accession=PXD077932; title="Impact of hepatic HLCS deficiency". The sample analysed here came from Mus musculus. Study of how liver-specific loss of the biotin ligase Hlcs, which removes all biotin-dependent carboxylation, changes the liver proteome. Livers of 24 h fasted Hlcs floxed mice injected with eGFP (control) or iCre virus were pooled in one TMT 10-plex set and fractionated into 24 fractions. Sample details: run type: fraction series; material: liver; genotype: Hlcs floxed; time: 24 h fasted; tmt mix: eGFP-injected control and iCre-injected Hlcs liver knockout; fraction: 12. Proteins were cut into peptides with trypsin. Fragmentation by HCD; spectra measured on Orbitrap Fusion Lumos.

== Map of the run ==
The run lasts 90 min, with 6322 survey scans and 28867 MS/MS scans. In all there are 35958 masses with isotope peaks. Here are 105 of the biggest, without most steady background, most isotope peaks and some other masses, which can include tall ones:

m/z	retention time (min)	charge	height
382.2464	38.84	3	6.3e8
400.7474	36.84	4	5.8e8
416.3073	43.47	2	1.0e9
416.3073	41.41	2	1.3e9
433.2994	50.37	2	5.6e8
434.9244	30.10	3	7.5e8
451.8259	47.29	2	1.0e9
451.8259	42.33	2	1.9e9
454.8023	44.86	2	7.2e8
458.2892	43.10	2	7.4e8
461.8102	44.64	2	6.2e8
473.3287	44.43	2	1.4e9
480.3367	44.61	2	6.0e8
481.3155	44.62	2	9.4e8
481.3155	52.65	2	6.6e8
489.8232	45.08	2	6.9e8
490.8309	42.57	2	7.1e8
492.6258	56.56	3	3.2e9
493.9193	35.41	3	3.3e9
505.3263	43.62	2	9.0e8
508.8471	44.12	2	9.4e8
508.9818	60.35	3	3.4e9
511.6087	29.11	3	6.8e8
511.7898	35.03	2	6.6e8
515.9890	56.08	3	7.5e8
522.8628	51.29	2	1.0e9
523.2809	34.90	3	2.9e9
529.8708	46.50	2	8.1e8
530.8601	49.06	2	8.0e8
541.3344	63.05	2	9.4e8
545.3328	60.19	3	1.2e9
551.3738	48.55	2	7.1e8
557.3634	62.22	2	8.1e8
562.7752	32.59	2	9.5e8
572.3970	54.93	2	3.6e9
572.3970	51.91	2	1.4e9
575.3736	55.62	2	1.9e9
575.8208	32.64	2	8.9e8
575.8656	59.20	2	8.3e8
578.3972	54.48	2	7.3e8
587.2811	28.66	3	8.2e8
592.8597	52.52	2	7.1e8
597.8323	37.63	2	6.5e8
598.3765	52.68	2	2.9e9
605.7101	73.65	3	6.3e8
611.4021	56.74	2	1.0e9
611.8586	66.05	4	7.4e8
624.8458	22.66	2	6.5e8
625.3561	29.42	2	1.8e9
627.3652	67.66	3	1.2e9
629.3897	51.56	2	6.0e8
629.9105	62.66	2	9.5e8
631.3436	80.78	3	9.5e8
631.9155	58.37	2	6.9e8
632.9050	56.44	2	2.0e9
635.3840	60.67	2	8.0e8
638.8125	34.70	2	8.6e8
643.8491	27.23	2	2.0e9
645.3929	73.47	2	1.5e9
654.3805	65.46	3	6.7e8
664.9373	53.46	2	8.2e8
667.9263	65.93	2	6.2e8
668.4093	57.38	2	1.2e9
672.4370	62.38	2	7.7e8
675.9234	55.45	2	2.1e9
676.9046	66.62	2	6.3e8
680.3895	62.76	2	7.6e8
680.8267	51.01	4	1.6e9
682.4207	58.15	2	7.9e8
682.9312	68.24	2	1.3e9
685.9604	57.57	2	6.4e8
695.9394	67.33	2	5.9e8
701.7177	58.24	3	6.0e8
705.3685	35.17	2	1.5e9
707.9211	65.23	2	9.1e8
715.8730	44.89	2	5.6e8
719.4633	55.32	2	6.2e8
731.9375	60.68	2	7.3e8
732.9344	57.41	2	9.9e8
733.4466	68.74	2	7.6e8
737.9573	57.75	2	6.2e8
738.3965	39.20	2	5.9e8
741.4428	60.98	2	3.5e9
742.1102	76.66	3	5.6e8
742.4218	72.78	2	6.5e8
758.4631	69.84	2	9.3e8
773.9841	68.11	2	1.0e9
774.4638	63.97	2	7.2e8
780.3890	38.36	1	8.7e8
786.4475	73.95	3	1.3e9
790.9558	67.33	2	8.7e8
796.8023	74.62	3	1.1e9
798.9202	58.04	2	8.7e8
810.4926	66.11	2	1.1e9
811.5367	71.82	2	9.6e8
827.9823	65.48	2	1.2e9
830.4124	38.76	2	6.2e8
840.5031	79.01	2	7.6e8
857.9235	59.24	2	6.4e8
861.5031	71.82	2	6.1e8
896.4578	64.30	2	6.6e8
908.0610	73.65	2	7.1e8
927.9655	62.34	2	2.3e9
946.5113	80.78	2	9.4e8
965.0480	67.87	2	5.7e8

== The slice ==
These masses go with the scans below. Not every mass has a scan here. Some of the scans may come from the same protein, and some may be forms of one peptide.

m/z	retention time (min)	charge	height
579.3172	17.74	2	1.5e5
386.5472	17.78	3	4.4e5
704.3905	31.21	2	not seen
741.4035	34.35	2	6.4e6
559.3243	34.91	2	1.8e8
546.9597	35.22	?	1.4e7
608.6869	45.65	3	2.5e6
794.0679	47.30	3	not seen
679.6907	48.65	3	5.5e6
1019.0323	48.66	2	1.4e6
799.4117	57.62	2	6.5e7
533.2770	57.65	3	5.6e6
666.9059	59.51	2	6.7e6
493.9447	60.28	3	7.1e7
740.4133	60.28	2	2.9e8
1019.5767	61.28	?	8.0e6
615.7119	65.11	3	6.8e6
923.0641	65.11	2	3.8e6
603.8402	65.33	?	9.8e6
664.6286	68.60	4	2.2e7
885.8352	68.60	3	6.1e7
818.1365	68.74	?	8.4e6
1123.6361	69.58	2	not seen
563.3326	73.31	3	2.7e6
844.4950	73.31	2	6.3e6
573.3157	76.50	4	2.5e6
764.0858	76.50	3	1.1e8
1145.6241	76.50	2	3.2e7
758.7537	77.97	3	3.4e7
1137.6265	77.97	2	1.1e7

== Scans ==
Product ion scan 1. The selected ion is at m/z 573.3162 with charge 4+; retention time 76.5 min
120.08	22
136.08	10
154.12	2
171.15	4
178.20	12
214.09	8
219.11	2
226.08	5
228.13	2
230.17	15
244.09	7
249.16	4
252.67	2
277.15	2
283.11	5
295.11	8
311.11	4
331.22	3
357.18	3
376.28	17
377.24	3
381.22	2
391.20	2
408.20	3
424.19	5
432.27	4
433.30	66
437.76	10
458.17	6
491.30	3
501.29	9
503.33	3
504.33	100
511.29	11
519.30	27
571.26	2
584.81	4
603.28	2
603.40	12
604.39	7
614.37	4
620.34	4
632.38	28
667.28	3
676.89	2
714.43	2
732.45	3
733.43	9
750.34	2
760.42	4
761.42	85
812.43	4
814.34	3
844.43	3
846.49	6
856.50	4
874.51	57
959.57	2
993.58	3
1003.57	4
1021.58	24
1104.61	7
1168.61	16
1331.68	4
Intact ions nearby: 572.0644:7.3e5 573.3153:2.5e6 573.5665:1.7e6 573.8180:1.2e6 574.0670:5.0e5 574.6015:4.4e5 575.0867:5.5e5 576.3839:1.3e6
Matched peaks: 120.08 -> F immonium, 136.08 -> Y immonium, 226.08 -> NE-H2O internal, 228.13 -> LN internal, 230.17 -> whole tag, 244.09 -> NE internal, 249.16 -> YL-CO internal, 252.67 -> y3²⁺, 277.15 -> YL internal, 283.11 -> M[Oxidation]Y-CO internal, 295.11 -> FM[Oxidation] internal, 311.11 -> M[Oxidation]Y internal, 331.22 -> b1, 357.18 -> LNE internal, 376.28 -> y1, 391.20 -> YLN internal, 408.20 -> LFM[Oxidation] internal, 424.19 -> M[Oxidation]YL internal, 432.27 -> b2, 433.30 -> y2, 458.17 -> FM[Oxidation]Y internal, 491.30 -> a3, 501.29 -> b3-H2O, 504.33 -> y3, 519.30 -> b3, 571.26 -> LFM[Oxidation]Y internal, 603.40 -> y4, 604.39 -> a4, 614.37 -> b4-H2O, 632.38 -> b4, 714.43 -> y5-H2O, 732.45 -> y5, 733.43 -> a5, 761.42 -> b5, 846.49 -> y6, 856.50 -> b6-H2O, 874.51 -> b6, 959.57 -> y7, 993.58 -> a7, 1003.57 -> b7-H2O, 1021.58 -> b7, 1104.61 -> b8-CH4SO, 1168.61 -> b8, 1331.68 -> b9
Putative IDs:
1. [TMT6plex]-TTSLELFM[Oxidation]YLNEVAGK[TMT6plex] (firm)

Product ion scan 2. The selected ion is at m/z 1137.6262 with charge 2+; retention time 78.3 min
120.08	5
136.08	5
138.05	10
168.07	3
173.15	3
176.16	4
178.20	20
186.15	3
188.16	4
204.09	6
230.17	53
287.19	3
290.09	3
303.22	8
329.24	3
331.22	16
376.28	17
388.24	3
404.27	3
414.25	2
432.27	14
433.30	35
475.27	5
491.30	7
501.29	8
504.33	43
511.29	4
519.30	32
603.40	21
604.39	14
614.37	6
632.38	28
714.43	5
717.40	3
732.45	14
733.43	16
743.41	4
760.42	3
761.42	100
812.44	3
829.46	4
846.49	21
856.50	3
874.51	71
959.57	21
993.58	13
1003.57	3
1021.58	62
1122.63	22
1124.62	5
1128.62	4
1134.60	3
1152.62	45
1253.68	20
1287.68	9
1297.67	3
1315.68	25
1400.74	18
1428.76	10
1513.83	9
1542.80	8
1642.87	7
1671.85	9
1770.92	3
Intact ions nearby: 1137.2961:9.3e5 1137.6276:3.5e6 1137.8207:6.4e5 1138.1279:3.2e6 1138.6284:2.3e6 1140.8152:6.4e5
Relative to scan 1, the neutral mass is about 16.00 Da lighter. Recurring here: that scan's b7, y1, y2, y3, y4, y5, y6 and y7. Moved by the same mass: that scan's b8 to 1152.62, b9 to 1315.68.
Matched peaks: 120.08 -> F immonium, 136.08 -> Y immonium, 230.17 -> whole tag, 303.22 -> a1, 331.22 -> b1, 376.28 -> y1, 404.27 -> a2, 414.25 -> b2-H2O, 432.27 -> b2, 433.30 -> y2, 491.30 -> a3, 501.29 -> b3-H2O, 504.33 -> y3, 519.30 -> b3, 603.40 -> y4, 604.39 -> a4, 614.37 -> b4-H2O, 632.38 -> b4, 714.43 -> y5-H2O, 732.45 -> y5, 733.43 -> a5, 743.41 -> b5-H2O, 761.42 -> b5, 829.46 -> y6-NH3, 846.49 -> y6, 856.50 -> b6-H2O, 874.51 -> b6, 959.57 -> y7, 993.58 -> a7, 1003.57 -> b7-H2O, 1021.58 -> b7, 1122.63 -> y8, 1124.62 -> a8, 1128.62 -> precursor-H2O²⁺, 1134.60 -> b8-H2O, 1152.62 -> b8, 1253.68 -> y9, 1287.68 -> a9, 1297.67 -> b9-H2O, 1315.68 -> b9, 1400.74 -> y10, 1428.76 -> b10, 1513.83 -> y11, 1542.80 -> b11, 1642.87 -> y12, 1671.85 -> b12, 1770.92 -> b13
Putative IDs:
1. [TMT6plex]-TTSLELFMYLNEVAGK[TMT6plex] (firm)

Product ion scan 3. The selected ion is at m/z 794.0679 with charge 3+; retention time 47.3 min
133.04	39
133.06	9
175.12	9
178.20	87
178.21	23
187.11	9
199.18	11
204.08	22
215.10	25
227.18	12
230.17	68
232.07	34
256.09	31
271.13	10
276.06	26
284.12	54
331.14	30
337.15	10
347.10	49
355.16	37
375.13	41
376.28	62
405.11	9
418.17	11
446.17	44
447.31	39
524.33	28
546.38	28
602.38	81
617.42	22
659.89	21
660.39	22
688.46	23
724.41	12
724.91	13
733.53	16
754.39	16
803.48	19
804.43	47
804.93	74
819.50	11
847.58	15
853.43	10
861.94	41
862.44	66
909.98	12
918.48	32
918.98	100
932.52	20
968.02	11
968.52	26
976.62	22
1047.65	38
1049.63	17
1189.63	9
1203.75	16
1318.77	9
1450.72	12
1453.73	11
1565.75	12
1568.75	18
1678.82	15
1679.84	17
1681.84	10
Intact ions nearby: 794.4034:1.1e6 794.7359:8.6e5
Matched peaks: 133.04 -> C(cam) immonium, 187.11 -> a2, 215.10 -> b2, 230.17 -> whole tag, 331.14 -> C[Carbamidomethyl]AV internal, 347.10 -> DC[Carbamidomethyl]A internal, 375.13 -> b3, 376.28 -> y1, 405.11 -> DC[Carbamidomethyl]E internal, 418.17 -> a4, 446.17 -> b4, 524.33 -> y5²⁺, 602.38 -> y7²⁺, 659.89 -> y8²⁺, 660.39 -> y8²⁺ iso1, 724.41 -> y9²⁺, 724.91 -> y9²⁺ iso1, 733.53 -> y2, 804.43 -> y10²⁺, 804.93 -> y10²⁺ iso1, 847.58 -> y3, 853.43 -> y11-NH3²⁺, 861.94 -> y11²⁺, 862.44 -> y11²⁺ iso1, 909.98 -> y12-NH3²⁺, 918.48 -> y12²⁺, 968.02 -> y13²⁺, 976.62 -> y4, 1047.65 -> y5, 1203.75 -> y7, 1318.77 -> y8
Putative IDs:
1. VDC[Carbamidomethyl]AVLDC[Carbamidomethyl]EDGVAENK[TMT6plex]K[TMT6plex] (firm)

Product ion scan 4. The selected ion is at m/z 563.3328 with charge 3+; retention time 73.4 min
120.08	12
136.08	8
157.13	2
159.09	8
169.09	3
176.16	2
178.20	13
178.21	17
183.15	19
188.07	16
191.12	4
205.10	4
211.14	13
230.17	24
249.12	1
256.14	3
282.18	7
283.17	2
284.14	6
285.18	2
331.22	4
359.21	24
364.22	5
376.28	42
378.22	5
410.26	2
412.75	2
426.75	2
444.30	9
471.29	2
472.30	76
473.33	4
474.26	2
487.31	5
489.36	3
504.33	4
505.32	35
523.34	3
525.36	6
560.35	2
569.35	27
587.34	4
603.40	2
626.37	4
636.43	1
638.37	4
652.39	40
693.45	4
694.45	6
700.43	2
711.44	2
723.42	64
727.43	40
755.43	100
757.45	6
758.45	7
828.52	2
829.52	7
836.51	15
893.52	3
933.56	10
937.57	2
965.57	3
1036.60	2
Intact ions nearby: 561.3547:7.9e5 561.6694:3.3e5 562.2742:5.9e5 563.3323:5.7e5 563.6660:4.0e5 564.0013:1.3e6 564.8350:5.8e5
Matched peaks: 120.08 -> F immonium, 159.09 -> W immonium, 183.15 -> LP-CO internal, 211.14 -> LP internal, 230.17 -> whole tag, 256.14 -> PW-CO internal, 282.18 -> PLA internal, 284.14 -> PW internal, 331.22 -> a1, 359.21 -> b1, 376.28 -> y1, 444.30 -> a2, 472.30 -> b2, 487.31 -> y2-H2O, 505.32 -> y2, 569.35 -> b3, 652.39 -> y3, 723.42 -> y4, 727.43 -> a4, 755.43 -> b4, 836.51 -> y5, 933.56 -> y6, 937.57 -> a6, 965.57 -> b6, 1036.60 -> b7
Putative IDs:
1. [TMT6plex]-ELPWPLAFEK[TMT6plex] (firm)

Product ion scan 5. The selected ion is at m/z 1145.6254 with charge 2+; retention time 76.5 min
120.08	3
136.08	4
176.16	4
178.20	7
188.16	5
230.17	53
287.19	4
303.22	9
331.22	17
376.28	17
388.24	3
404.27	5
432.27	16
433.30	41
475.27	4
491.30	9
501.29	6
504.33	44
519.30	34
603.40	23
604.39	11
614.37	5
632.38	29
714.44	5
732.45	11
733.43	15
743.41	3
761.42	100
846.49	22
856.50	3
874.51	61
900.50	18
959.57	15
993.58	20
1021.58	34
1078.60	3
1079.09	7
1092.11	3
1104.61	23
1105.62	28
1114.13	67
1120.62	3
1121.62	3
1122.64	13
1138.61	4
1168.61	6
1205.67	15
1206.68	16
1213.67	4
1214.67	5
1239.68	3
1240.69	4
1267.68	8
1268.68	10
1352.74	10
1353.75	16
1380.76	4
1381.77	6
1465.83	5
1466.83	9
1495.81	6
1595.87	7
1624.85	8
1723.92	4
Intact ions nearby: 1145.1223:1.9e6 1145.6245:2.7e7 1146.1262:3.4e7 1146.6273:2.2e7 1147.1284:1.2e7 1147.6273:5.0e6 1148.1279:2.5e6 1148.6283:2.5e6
The same neutral mass as scan 1, in a different charge state and at about the same time. Recurring here: that scan's b8, y1, y2, y3, y4, y5, y6 and y7.
Matched peaks: 120.08 -> F immonium, 136.08 -> Y immonium, 230.17 -> whole tag, 303.22 -> a1, 331.22 -> b1, 376.28 -> y1, 404.27 -> a2, 432.27 -> b2, 433.30 -> y2, 491.30 -> a3, 501.29 -> b3-H2O, 504.33 -> y3, 519.30 -> b3, 603.40 -> y4, 604.39 -> a4, 614.37 -> b4-H2O, 632.38 -> b4, 714.44 -> y5-H2O, 732.45 -> y5, 733.43 -> a5, 743.41 -> b5-H2O, 761.42 -> b5, 846.49 -> y6, 856.50 -> b6-H2O, 874.51 -> b6, 959.57 -> y7, 993.58 -> a7, 1021.58 -> b7, 1104.61 -> b8-CH4SO, 1105.62 -> y8-NH3, 1122.64 -> y8, 1168.61 -> b8, 1205.67 -> y9-CH4SO, 1206.68 -> y9-CH4SO iso1, 1267.68 -> b9-CH4SO, 1268.68 -> b9-CH4SO iso1, 1352.74 -> y10-CH4SO, 1353.75 -> y10-CH4SO iso1, 1380.76 -> b10-CH4SO, 1381.77 -> b10-CH4SO iso1, 1465.83 -> y11-CH4SO
Putative IDs:
1. [TMT6plex]-TTSLELFM[Oxidation]YLNEVAGK[TMT6plex] (firm)

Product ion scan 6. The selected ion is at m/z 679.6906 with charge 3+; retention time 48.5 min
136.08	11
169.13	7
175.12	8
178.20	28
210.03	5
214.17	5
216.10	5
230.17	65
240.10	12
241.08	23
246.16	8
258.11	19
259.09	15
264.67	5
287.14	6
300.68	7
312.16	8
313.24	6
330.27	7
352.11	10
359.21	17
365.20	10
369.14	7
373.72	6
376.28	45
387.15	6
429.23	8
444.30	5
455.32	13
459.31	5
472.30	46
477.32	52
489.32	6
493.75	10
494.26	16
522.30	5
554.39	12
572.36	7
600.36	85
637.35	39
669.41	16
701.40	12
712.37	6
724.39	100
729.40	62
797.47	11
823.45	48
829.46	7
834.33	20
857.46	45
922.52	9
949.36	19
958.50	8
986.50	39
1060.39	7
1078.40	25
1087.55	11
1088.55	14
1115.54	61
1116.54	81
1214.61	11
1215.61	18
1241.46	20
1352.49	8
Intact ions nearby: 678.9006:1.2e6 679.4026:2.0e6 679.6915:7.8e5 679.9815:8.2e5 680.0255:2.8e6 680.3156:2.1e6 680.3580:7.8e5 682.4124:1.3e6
Matched peaks: 230.17 -> whole tag, 240.10 -> QE-H2O internal, 241.08 -> EE-H2O internal, 258.11 -> QE internal, 259.09 -> EE internal, 359.21 -> b1, 369.14 -> EQE-H2O internal, 376.28 -> y1, 387.15 -> EQE internal, 444.30 -> a2, 459.31 -> y2-H2O, 472.30 -> b2, 477.32 -> y2, 572.36 -> a3, 600.36 -> b3, 637.35 -> y3, 701.40 -> a4, 712.37 -> b4-NH3, 724.39 -> y4, 729.40 -> b4, 823.45 -> y5, 829.46 -> a5, 857.46 -> b5, 922.52 -> y6, 958.50 -> a6, 986.50 -> b6, 1087.55 -> a7, 1088.55 -> a7 iso1, 1115.54 -> b7, 1116.54 -> b7 iso1, 1214.61 -> b8
Putative IDs:
1. [TMT6plex]-ELQEQEEVVSC[Carbamidomethyl]TK[TMT6plex] (firm)

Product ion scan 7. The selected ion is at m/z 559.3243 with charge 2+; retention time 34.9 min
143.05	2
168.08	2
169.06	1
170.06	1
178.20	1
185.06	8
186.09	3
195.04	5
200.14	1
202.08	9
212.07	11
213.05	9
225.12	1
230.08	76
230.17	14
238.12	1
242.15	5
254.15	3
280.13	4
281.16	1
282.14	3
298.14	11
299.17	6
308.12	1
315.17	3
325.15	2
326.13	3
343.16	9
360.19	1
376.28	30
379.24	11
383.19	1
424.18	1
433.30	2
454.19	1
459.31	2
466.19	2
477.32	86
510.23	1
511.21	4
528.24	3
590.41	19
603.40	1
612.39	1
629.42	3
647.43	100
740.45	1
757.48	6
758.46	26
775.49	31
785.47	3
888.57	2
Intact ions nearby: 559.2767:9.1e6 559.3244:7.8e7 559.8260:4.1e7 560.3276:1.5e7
Matched peaks: 230.17 -> whole tag, 281.16 -> b3-H2O, 282.14 -> b3-NH3, 299.17 -> b3, 343.16 -> NDL internal, 376.28 -> y1, 459.31 -> y2-H2O, 477.32 -> y2, 510.23 -> b5-H2O, 511.21 -> b5-NH3, 528.24 -> b5, 590.41 -> y3
Putative IDs:
1. GIQNDLTK[TMT6plex] (good)

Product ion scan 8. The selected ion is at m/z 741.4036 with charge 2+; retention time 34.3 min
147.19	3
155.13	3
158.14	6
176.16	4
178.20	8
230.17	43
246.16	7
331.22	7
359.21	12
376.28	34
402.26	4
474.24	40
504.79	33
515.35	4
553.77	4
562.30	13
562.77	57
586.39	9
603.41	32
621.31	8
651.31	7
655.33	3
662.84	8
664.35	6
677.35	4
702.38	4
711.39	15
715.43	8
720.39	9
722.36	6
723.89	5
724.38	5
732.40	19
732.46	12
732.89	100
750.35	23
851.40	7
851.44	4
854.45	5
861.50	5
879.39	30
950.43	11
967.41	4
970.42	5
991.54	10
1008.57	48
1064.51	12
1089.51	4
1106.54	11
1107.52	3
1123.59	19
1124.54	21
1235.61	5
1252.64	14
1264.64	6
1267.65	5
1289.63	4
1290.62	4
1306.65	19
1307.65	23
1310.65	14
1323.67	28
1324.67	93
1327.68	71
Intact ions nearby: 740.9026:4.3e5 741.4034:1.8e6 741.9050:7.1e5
Matched peaks: 230.17 -> whole tag, 331.22 -> a1, 359.21 -> b1, 376.28 -> y1, 474.24 -> b2, 504.79 -> y6²⁺, 515.35 -> y2-NH3, 553.77 -> b7²⁺, 562.30 -> y7²⁺, 586.39 -> y3-NH3, 603.41 -> y3, 621.31 -> b3, 715.43 -> y4-NH3, 722.36 -> a4, 732.40 -> precursor-H2O²⁺, 732.46 -> y4, 732.89 -> precursor-NH3²⁺, 750.35 -> b4, 851.40 -> a5, 861.50 -> y5, 879.39 -> b5, 950.43 -> b6, 991.54 -> y6-NH3, 1008.57 -> y6, 1089.51 -> b7-NH3, 1123.59 -> y7
Putative IDs:
1. [TMT6plex]-EDFEEARK[TMT6plex] (firm)

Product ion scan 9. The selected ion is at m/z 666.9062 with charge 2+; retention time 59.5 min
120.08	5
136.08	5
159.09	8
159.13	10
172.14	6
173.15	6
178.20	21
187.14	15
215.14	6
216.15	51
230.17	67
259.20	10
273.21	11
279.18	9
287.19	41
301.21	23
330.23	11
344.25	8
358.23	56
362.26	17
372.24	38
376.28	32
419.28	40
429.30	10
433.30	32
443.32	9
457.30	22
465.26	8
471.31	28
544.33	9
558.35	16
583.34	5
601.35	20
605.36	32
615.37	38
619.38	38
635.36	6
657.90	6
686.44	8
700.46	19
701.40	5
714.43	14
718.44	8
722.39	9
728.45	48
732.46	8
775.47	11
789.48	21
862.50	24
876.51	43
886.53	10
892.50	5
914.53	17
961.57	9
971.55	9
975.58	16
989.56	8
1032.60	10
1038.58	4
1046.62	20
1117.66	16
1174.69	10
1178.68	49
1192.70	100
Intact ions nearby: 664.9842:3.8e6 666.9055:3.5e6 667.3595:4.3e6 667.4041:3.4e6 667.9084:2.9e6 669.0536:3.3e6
Matched peaks: 159.09 -> W immonium, 230.17 -> whole tag, 273.21 -> a1, 301.21 -> b1, 344.25 -> a2, 372.24 -> b2, 376.28 -> y1, 433.30 -> y2, 443.32 -> a3, 471.31 -> b3, 558.35 -> b4, 615.37 -> b5, 619.38 -> y3, 657.90 -> precursor-H2O²⁺, 686.44 -> a6, 714.43 -> b6, 718.44 -> y4, 775.47 -> y5, 862.50 -> y6, 961.57 -> y7, 1032.60 -> y8
Putative IDs:
1. [TMT6plex]-AAVSGVWGK[TMT6plex] (fair)

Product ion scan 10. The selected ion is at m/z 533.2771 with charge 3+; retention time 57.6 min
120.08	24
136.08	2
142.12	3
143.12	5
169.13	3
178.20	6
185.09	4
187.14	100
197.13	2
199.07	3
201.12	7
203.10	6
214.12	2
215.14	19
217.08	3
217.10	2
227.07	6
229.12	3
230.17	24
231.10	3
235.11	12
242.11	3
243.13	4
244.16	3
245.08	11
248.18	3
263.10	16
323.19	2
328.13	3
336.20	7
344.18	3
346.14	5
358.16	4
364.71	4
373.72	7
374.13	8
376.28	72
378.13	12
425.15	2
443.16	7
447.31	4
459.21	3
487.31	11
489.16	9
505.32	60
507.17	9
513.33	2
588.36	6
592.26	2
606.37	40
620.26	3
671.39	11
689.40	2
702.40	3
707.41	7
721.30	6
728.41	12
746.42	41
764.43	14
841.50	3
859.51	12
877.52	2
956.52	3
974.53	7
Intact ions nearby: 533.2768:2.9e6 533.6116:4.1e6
Matched peaks: 120.08 -> F immonium, 185.09 -> TT-H2O internal, 187.14 -> a2, 197.13 -> b2-H2O, 201.12 -> DL-CO internal, 203.10 -> TT internal, 215.14 -> b2, 217.08 -> ED-CO internal, 227.07 -> ED-H2O internal, 229.12 -> DL internal, 230.17 -> whole tag, 231.10 -> TE internal, 235.11 -> DF-CO internal, 243.13 -> LE internal, 244.16 -> y2-H2O²⁺, 245.08 -> ED internal, 263.10 -> DF internal, 344.18 -> b3, 358.16 -> LED internal, 373.72 -> y5-H2O²⁺, 376.28 -> y1, 378.13 -> DFD internal, 459.21 -> b4, 487.31 -> y2-H2O, 505.32 -> y2, 507.17 -> EDFD internal, 588.36 -> y3-H2O, 606.37 -> y3, 689.40 -> y4-H2O, 707.41 -> y4, 721.30 -> b6, 746.42 -> y5-H2O, 764.43 -> y5, 859.51 -> y6-H2O, 877.52 -> y6, 974.53 -> y7-H2O
Putative IDs:
1. TLEDFDLGTTEK[TMT6plex] (firm)

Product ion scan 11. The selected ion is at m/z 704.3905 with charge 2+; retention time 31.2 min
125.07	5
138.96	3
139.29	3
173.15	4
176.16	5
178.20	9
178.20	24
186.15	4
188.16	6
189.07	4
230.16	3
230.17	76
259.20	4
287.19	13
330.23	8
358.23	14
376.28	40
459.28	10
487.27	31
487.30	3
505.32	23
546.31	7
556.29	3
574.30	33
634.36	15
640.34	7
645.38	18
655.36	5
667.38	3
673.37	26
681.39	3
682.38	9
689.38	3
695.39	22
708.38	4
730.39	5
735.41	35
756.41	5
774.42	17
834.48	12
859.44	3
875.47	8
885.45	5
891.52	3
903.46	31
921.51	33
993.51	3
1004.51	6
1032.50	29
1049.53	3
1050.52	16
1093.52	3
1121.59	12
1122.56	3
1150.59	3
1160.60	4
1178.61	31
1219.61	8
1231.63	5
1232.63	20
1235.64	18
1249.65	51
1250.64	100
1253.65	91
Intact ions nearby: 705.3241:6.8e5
Matched peaks: 230.17 -> whole tag, 259.20 -> a1, 287.19 -> b1, 330.23 -> a2, 358.23 -> b2, 376.28 -> y1, 459.28 -> a3, 487.27 -> b3, 505.32 -> y2, 546.31 -> a4, 556.29 -> b4-H2O, 574.30 -> b4, 634.36 -> y3, 645.38 -> a5, 655.36 -> b5-H2O, 673.37 -> b5, 695.39 -> precursor-H2O²⁺, 735.41 -> y4, 756.41 -> b6-H2O, 774.42 -> b6, 834.48 -> y5, 875.47 -> a7, 885.45 -> b7-H2O, 903.46 -> b7, 921.51 -> y6, 1004.51 -> a8, 1032.50 -> b8, 1121.59 -> y8
Putative IDs:
1. [TMT6plex]-GAESVTEEK[TMT6plex] (firm)

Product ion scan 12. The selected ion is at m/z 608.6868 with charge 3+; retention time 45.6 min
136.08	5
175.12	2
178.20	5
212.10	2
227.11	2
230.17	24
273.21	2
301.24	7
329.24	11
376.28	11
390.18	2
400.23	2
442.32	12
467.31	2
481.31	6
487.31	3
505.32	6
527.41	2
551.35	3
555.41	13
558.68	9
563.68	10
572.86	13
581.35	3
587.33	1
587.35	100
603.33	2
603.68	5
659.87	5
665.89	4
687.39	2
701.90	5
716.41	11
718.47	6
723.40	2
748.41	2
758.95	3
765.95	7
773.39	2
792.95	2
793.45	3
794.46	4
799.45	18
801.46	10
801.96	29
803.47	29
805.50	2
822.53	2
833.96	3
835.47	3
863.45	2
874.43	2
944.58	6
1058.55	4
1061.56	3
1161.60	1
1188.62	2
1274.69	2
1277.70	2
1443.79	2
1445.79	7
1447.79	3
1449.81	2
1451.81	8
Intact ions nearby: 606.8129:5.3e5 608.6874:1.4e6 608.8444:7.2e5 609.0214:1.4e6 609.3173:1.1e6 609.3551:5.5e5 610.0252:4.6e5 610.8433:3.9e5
Matched peaks: 136.08 -> Y immonium, 230.17 -> whole tag, 301.24 -> a1, 329.24 -> b1, 376.28 -> y1, 442.32 -> b2, 481.31 -> b6²⁺, 487.31 -> y2-H2O, 505.32 -> y2, 527.41 -> a3, 555.41 -> b3, 587.35 -> precursor-CH4SO³⁺, 716.41 -> y10-CH4SO²⁺, 718.47 -> b4, 748.41 -> y10²⁺, 799.45 -> y5-CH4SO, 805.50 -> b5, 863.45 -> y5, 944.58 -> b6-NH3
Putative IDs:
1. [TMT6plex]-VLIYSRPNM[Oxidation]EK[TMT6plex] (firm)

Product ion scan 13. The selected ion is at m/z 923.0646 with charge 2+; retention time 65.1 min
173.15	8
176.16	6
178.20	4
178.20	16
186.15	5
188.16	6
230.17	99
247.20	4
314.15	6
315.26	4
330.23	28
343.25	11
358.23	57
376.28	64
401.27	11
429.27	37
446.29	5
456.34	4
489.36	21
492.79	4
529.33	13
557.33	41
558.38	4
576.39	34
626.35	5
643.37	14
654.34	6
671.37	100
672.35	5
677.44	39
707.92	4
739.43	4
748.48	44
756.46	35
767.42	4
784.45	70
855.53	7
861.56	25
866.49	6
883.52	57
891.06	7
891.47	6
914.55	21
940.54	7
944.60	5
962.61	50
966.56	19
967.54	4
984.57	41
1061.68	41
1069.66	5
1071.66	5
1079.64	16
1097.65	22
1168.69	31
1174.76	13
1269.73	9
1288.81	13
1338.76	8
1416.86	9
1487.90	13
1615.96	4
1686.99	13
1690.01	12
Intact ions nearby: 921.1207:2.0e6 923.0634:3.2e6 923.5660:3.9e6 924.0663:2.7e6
Matched peaks: 230.17 -> whole tag, 314.15 -> AQN internal, 330.23 -> a1, 358.23 -> b1, 376.28 -> y1, 401.27 -> a2, 429.27 -> b2, 489.36 -> y2, 529.33 -> a3, 557.33 -> b3, 558.38 -> y3-H2O, 576.39 -> y3, 643.37 -> a4, 654.34 -> b4-NH3, 671.37 -> b4, 677.44 -> y4, 748.48 -> y5, 756.46 -> a5, 767.42 -> b5-NH3, 784.45 -> b5, 855.53 -> a6, 861.56 -> y6, 866.49 -> b6-NH3, 883.52 -> b6, 914.55 -> precursor-NH3²⁺, 944.60 -> y7-H2O, 962.61 -> y7, 966.56 -> b7-H2O, 967.54 -> b7-NH3, 984.57 -> b7, 1061.68 -> y8, 1069.66 -> a8, 1079.64 -> b8-H2O, 1097.65 -> b8, 1168.69 -> b9, 1174.76 -> y9, 1269.73 -> b10, 1288.81 -> y10, 1338.76 -> b11-H2O, 1416.86 -> y11, 1487.90 -> y12
Putative IDs:
1. [TMT6plex]-QAQNIVTLATSIK[TMT6plex] (firm)

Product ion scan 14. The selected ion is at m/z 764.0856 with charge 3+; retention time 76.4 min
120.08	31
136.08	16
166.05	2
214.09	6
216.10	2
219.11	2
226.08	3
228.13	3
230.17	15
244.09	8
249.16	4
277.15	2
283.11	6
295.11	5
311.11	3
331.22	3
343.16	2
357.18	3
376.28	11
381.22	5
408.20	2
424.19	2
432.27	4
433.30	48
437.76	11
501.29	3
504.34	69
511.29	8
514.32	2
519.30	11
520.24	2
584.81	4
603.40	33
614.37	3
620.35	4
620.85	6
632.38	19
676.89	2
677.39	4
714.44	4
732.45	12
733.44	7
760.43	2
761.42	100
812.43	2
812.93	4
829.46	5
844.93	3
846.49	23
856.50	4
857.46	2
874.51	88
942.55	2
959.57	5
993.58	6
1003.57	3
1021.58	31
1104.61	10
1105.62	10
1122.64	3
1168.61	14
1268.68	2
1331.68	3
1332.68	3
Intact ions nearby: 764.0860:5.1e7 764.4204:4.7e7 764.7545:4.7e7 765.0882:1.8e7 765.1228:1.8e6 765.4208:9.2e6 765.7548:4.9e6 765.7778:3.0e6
Same neutral mass as scan 1, at another charge and at about the same time. Shared peaks include scan 1's b9, y1, y2, y3, y4, y5, y6 and y7.
Matched peaks: 120.08 -> F immonium, 136.08 -> Y immonium, 216.10 -> NE-CO internal, 226.08 -> NE-H2O internal, 228.13 -> LN internal, 230.17 -> whole tag, 244.09 -> NE internal, 249.16 -> YL-CO internal, 277.15 -> YL internal, 283.11 -> M[Oxidation]Y-CO internal, 295.11 -> FM[Oxidation] internal, 311.11 -> M[Oxidation]Y internal, 331.22 -> b1, 343.16 -> NEV internal, 357.18 -> LNE internal, 376.28 -> y1, 408.20 -> LFM[Oxidation] internal, 424.19 -> M[Oxidation]YL internal, 432.27 -> b2, 433.30 -> y2, 501.29 -> b3-H2O, 504.34 -> y3, 519.30 -> b3, 520.24 -> YLNE internal, 603.40 -> y4, 614.37 -> b4-H2O, 632.38 -> b4, 714.44 -> y5-H2O, 732.45 -> y5, 761.42 -> b5, 829.46 -> y6-NH3, 846.49 -> y6, 856.50 -> b6-H2O, 874.51 -> b6, 942.55 -> y7-NH3, 959.57 -> y7, 993.58 -> a7, 1003.57 -> b7-H2O, 1021.58 -> b7, 1104.61 -> b8-CH4SO, 1105.62 -> y8-NH3, 1122.64 -> y8, 1168.61 -> b8, 1331.68 -> b9, 1332.68 -> b9 iso1
Putative IDs:
1. [TMT6plex]-TTSLELFM[Oxidation]YLNEVAGK[TMT6plex] (firm)

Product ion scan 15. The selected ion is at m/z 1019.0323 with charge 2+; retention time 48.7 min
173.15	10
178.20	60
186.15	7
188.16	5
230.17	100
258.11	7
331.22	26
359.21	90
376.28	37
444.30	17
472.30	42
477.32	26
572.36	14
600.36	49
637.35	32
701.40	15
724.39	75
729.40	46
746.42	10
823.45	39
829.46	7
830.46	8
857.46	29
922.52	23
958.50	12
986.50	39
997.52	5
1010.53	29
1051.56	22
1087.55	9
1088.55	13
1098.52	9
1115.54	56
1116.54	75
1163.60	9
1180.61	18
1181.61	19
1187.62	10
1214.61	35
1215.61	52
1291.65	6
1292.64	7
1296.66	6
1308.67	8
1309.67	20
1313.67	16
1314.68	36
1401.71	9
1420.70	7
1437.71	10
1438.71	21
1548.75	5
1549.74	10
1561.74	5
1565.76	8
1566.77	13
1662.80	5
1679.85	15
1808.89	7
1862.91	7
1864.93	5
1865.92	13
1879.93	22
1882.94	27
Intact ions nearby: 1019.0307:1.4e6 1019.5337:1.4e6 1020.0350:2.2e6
Same neutral mass as scan 6, at another charge and at about the same time. Shared peaks include that scan's b7, b8, y1, y2, y3, y4, y5 and y6.
Matched peaks: 230.17 -> whole tag, 258.11 -> QE internal, 331.22 -> a1, 359.21 -> b1, 376.28 -> y1, 444.30 -> a2, 472.30 -> b2, 477.32 -> y2, 572.36 -> a3, 600.36 -> b3, 637.35 -> y3, 701.40 -> a4, 724.39 -> y4, 729.40 -> b4, 823.45 -> y5, 829.46 -> a5, 830.46 -> a5 iso1, 857.46 -> b5, 922.52 -> y6, 958.50 -> a6, 986.50 -> b6, 1010.53 -> precursor-NH3²⁺, 1051.56 -> y7, 1087.55 -> a7, 1098.52 -> b7-NH3, 1115.54 -> b7, 1116.54 -> b7 iso1, 1180.61 -> y8, 1181.61 -> y8 iso1, 1214.61 -> b8, 1215.61 -> b8 iso1, 1291.65 -> y9-NH3, 1292.64 -> y9-NH3 iso1, 1296.66 -> b9-NH3, 1308.67 -> y9, 1313.67 -> b9, 1437.71 -> y10, 1548.75 -> y11-NH3, 1565.76 -> y11, 1566.77 -> y11 iso1
Putative IDs:
1. [TMT6plex]-ELQEQEEVVSC[Carbamidomethyl]TK[TMT6plex] (firm)

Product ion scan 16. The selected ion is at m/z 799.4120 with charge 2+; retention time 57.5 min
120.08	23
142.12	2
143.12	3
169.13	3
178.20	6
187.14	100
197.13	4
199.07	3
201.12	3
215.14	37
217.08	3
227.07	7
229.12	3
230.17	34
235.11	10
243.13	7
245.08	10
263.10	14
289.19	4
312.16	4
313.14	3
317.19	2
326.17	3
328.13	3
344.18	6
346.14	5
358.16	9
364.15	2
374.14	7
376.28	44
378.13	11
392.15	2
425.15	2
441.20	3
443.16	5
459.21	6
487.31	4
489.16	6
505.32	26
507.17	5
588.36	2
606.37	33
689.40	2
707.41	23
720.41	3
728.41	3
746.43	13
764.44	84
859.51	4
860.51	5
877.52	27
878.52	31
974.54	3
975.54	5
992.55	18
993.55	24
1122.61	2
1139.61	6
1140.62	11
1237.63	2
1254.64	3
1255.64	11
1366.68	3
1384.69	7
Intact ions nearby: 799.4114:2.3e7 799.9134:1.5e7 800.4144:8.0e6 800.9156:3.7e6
Same neutral mass as scan 10, at another charge and at about the same time. The peaks in common include scan 10's b3, b4, y1, y2, y3, y4, y5 and y6.
Matched peaks: 120.08 -> F immonium, 187.14 -> a2, 197.13 -> b2-H2O, 201.12 -> DL-CO internal, 215.14 -> b2, 217.08 -> ED-CO internal, 227.07 -> ED-H2O internal, 229.12 -> DL internal, 230.17 -> whole tag, 235.11 -> DF-CO internal, 243.13 -> LE internal, 245.08 -> ED internal, 263.10 -> DF internal, 326.17 -> b3-H2O, 344.18 -> b3, 358.16 -> LED internal, 374.14 -> EDF-H2O internal, 376.28 -> y1, 378.13 -> DFD internal, 392.15 -> EDF internal, 441.20 -> b4-H2O, 459.21 -> b4, 487.31 -> y2-H2O, 505.32 -> y2, 507.17 -> EDFD internal, 588.36 -> y3-H2O, 606.37 -> y3, 689.40 -> y4-H2O, 707.41 -> y4, 746.43 -> y5-H2O, 764.44 -> y5, 859.51 -> y6-H2O, 877.52 -> y6, 974.54 -> y7-H2O, 992.55 -> y7, 1139.61 -> y8, 1254.64 -> y9
Putative IDs:
1. TLEDFDLGTTEK[TMT6plex] (firm)

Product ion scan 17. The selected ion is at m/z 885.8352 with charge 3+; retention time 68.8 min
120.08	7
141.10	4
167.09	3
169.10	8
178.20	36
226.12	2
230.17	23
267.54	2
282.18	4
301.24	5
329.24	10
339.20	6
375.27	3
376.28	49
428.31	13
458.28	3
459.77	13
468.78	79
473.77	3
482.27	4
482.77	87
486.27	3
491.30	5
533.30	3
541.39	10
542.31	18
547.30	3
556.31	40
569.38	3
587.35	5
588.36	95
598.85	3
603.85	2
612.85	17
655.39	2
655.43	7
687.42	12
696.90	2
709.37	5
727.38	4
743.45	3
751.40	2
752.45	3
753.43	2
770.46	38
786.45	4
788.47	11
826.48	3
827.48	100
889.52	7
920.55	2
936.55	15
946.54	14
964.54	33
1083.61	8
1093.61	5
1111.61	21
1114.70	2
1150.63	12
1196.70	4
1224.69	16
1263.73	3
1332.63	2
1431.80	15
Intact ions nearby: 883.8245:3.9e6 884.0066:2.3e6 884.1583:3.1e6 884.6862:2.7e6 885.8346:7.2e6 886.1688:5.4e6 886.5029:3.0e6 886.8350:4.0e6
Matched peaks: 120.08 -> F immonium, 141.10 -> PA-CO internal, 169.10 -> PA internal, 230.17 -> whole tag, 282.18 -> IPA internal, 301.24 -> a1, 329.24 -> b1, 339.20 -> PALG internal, 376.28 -> y1, 428.31 -> b2, 482.77 -> b7²⁺, 486.27 -> PALGF internal, 491.30 -> y2, 541.39 -> b3, 547.30 -> y8²⁺, 556.31 -> b8²⁺, 588.36 -> y3, 603.85 -> b9-H2O²⁺, 612.85 -> b9²⁺, 655.43 -> b4, 687.42 -> y4, 696.90 -> b11²⁺, 752.45 -> b5-H2O, 753.43 -> b12²⁺, 770.46 -> b5, 788.47 -> y5, 827.48 -> b6, 889.52 -> y6, 936.55 -> a7, 946.54 -> y7, 964.54 -> b7, 1083.61 -> a8, 1093.61 -> y8, 1111.61 -> b8, 1150.63 -> y9, 1196.70 -> a9, 1224.69 -> b9, 1431.80 -> y12
Putative IDs:
1. [TMT6plex]-VVLNDGHFIPALGFGTTVPDK[TMT6plex] (firm)

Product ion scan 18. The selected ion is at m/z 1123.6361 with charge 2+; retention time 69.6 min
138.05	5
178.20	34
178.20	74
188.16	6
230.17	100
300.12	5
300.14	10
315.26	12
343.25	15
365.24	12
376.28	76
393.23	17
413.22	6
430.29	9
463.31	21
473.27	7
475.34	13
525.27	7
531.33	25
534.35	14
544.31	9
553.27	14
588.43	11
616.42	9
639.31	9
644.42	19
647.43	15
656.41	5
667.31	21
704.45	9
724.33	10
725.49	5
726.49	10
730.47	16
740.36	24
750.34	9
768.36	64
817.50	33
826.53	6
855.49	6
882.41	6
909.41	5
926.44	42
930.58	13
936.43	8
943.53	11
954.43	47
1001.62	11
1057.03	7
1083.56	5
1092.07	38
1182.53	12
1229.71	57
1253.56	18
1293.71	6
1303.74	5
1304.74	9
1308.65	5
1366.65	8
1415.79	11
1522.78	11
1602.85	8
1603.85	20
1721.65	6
Matched peaks: 230.17 -> whole tag, 315.26 -> a1, 343.25 -> b1, 376.28 -> y1, 430.29 -> b2, 475.34 -> y2, 531.33 -> b3, 588.43 -> y3, 616.42 -> a4, 644.42 -> b4, 725.49 -> y4, 826.53 -> y5, 943.53 -> b7, 1303.74 -> y9, 1602.85 -> y12
Putative IDs:
1. [TMT6plex]-LSTLPSDFC[Carbamidomethyl]GLTHLVK[TMT6plex] (firm)

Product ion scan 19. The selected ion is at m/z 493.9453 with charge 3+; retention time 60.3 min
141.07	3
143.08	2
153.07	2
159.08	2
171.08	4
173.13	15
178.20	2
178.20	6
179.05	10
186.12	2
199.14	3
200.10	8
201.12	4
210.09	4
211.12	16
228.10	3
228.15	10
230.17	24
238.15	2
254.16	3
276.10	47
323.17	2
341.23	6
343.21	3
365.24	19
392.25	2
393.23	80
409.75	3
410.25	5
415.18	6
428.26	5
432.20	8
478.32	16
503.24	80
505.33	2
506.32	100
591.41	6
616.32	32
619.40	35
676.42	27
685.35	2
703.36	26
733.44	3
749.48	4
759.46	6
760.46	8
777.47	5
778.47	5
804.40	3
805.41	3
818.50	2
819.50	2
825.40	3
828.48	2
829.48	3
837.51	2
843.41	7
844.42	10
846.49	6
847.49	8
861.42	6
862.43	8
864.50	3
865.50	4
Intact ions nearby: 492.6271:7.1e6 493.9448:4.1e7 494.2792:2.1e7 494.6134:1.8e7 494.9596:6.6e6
Matched peaks: 141.07 -> GT-H2O internal, 159.08 -> GT internal, 173.13 -> SL-CO internal, 179.05 -> y1, 201.12 -> SL internal, 228.15 -> AR internal, 230.17 -> whole tag, 254.16 -> RP internal, 276.10 -> y2, 341.23 -> LAR internal, 365.24 -> a1, 393.23 -> b1, 415.18 -> y3-NH3, 428.26 -> SLAR internal, 432.20 -> y3, 478.32 -> a2, 503.24 -> y4, 506.32 -> b2, 591.41 -> a3, 616.32 -> y5, 619.40 -> b3, 676.42 -> b4, 685.35 -> y6-H2O, 703.36 -> y6, 749.48 -> a5, 759.46 -> b5-H2O, 777.47 -> b5, 804.40 -> y7, 805.41 -> y7 iso1, 843.41 -> y8-H2O, 846.49 -> b6-H2O, 861.42 -> y8, 864.50 -> b6
Putative IDs:
1. [TMT6plex]-YLLGTSLARPC[Carbamidomethyl] (firm)

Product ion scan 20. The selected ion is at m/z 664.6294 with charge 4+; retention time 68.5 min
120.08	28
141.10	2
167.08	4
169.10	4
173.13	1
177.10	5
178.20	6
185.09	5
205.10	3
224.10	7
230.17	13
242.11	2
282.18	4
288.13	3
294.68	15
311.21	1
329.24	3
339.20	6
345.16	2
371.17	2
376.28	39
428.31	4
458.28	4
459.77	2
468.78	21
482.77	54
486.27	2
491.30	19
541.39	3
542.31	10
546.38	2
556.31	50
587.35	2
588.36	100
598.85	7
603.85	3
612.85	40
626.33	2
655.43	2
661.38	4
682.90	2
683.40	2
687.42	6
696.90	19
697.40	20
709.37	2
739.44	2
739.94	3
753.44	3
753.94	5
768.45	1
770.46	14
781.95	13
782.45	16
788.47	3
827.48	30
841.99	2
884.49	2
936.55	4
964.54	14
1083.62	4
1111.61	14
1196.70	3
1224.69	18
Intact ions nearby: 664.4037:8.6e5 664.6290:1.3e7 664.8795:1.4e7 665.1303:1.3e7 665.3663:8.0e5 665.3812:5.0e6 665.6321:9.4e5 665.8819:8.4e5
The same neutral mass as scan 17, at another charge and at about the same time. Shared peaks include that scan's b9²⁺, b11²⁺, b12²⁺, y1, y2, y3, y4 and y5.
Matched peaks: 120.08 -> F immonium, 141.10 -> PA-CO internal, 169.10 -> PA internal, 177.10 -> GF-CO internal, 205.10 -> GF internal, 230.17 -> whole tag, 282.18 -> IPA internal, 294.68 -> y3²⁺, 329.24 -> b1, 339.20 -> PALG internal, 376.28 -> y1, 428.31 -> b2, 482.77 -> b7²⁺, 486.27 -> PALGF internal, 491.30 -> y2, 541.39 -> b3, 556.31 -> b8²⁺, 588.36 -> y3, 603.85 -> b9-H2O²⁺, 612.85 -> b9²⁺, 655.43 -> b4, 661.38 -> b10²⁺, 687.42 -> y4, 696.90 -> b11²⁺, 697.40 -> b11²⁺ iso1, 753.44 -> b12²⁺, 753.94 -> b12²⁺ iso1, 770.46 -> b5, 781.95 -> b13²⁺, 782.45 -> b13²⁺ iso1, 788.47 -> y5, 827.48 -> b6, 936.55 -> a7, 964.54 -> b7, 1083.62 -> a8, 1111.61 -> b8, 1196.70 -> a9, 1224.69 -> b9
Putative IDs:
1. [TMT6plex]-VVLNDGHFIPALGFGTTVPDK[TMT6plex] (firm)

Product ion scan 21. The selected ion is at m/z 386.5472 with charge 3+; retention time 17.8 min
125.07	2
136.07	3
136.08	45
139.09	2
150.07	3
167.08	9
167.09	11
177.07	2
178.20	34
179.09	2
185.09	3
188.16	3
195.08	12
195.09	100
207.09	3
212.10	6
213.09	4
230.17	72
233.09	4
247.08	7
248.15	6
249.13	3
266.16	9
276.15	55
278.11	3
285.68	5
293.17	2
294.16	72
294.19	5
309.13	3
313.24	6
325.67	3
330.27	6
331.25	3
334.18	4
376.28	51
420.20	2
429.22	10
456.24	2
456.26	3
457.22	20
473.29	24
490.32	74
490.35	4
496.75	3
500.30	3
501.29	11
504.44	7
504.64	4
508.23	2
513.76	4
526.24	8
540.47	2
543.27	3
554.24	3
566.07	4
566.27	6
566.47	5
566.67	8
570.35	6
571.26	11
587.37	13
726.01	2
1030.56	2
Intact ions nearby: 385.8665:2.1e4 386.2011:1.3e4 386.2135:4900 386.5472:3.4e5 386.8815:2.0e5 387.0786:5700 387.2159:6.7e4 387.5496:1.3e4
Matched peaks: 136.08 -> Y immonium, 167.09 -> a2, 195.09 -> b2, 212.10 -> NP internal, 230.17 -> whole tag, 266.16 -> a3, 276.15 -> b3-H2O, 278.11 -> YN internal, 285.68 -> y3-NH3²⁺, 294.16 -> b3, 294.19 -> y3²⁺, 376.28 -> y1, 429.22 -> a4, 457.22 -> b4, 473.29 -> y2-NH3, 490.32 -> y2, 543.27 -> a5, 554.24 -> b5-NH3, 570.35 -> y3-NH3, 571.26 -> b5, 587.37 -> y3
Putative IDs:
1. HGVYNPNK[TMT6plex] (firm)

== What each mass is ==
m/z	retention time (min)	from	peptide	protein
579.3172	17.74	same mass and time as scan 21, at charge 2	HGVYNPNK[TMT6plex]	Mdh2
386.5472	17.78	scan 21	HGVYNPNK[TMT6plex]	Mdh2
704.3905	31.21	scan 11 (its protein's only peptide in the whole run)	[TMT6plex]-GAESVTEEK[TMT6plex]	Stat5a (or a close relative) (rests on one peptide)
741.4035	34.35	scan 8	[TMT6plex]-EDFEEARK[TMT6plex]	Ass1
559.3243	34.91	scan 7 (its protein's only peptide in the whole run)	GIQNDLTK[TMT6plex]	Cavin2 (rests on one peptide)
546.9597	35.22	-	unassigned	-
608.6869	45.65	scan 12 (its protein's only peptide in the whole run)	[TMT6plex]-VLIYSRPNM[Oxidation]EK[TMT6plex]	Acss3 (rests on one peptide)
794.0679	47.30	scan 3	VDC[Carbamidomethyl]AVLDC[Carbamidomethyl]EDGVAENK[TMT6plex]K[TMT6plex]	Clybl
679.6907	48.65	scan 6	[TMT6plex]-ELQEQEEVVSC[Carbamidomethyl]TK[TMT6plex]	Eea1
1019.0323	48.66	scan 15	[TMT6plex]-ELQEQEEVVSC[Carbamidomethyl]TK[TMT6plex]	Eea1
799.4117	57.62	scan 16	TLEDFDLGTTEK[TMT6plex]	Clybl
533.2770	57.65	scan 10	TLEDFDLGTTEK[TMT6plex]	Clybl
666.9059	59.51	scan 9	[TMT6plex]-AAVSGVWGK[TMT6plex] (uncertain)	-
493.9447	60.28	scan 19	[TMT6plex]-YLLGTSLARPC[Carbamidomethyl]	Ass1
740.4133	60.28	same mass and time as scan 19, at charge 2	[TMT6plex]-YLLGTSLARPC[Carbamidomethyl]	Ass1
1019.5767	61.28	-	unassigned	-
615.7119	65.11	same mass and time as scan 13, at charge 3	[TMT6plex]-QAQNIVTLATSIK[TMT6plex]	Clybl
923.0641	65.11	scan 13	[TMT6plex]-QAQNIVTLATSIK[TMT6plex]	Clybl
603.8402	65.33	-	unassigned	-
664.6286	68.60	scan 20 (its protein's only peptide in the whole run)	[TMT6plex]-VVLNDGHFIPALGFGTTVPDK[TMT6plex]	Akr1c14 (rests on one peptide)
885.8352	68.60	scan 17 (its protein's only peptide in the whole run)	[TMT6plex]-VVLNDGHFIPALGFGTTVPDK[TMT6plex]	Akr1c14 (rests on one peptide)
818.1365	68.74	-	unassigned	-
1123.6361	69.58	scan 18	[TMT6plex]-LSTLPSDFC[Carbamidomethyl]GLTHLVK[TMT6plex]	Lrrc59
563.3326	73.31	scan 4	[TMT6plex]-ELPWPLAFEK[TMT6plex]	Dpp3
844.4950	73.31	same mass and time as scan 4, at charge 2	[TMT6plex]-ELPWPLAFEK[TMT6plex]	Dpp3
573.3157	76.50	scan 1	[TMT6plex]-TTSLELFM[Oxidation]YLNEVAGK[TMT6plex]	Ass1
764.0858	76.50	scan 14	[TMT6plex]-TTSLELFM[Oxidation]YLNEVAGK[TMT6plex]	Ass1
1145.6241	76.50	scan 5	[TMT6plex]-TTSLELFM[Oxidation]YLNEVAGK[TMT6plex]	Ass1
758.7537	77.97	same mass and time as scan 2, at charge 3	[TMT6plex]-TTSLELFMYLNEVAGK[TMT6plex]	Ass1
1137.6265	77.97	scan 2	[TMT6plex]-TTSLELFMYLNEVAGK[TMT6plex]	Ass1

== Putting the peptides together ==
- Scans 1, 2, 5, 8, 14 and 19: 3 peptides of Argininosuccinate synthase (Ass1, P16460). These scans cover residues 42-49, 87-97 and 245-260 of its 412 residues.
- Scans 3, 10, 13 and 16: 3 peptides of Citramalyl-CoA lyase, mitochondrial (Clybl, Q8R4N0). These scans cover residues 65-81, 91-102 and 324-336 of its 338 residues.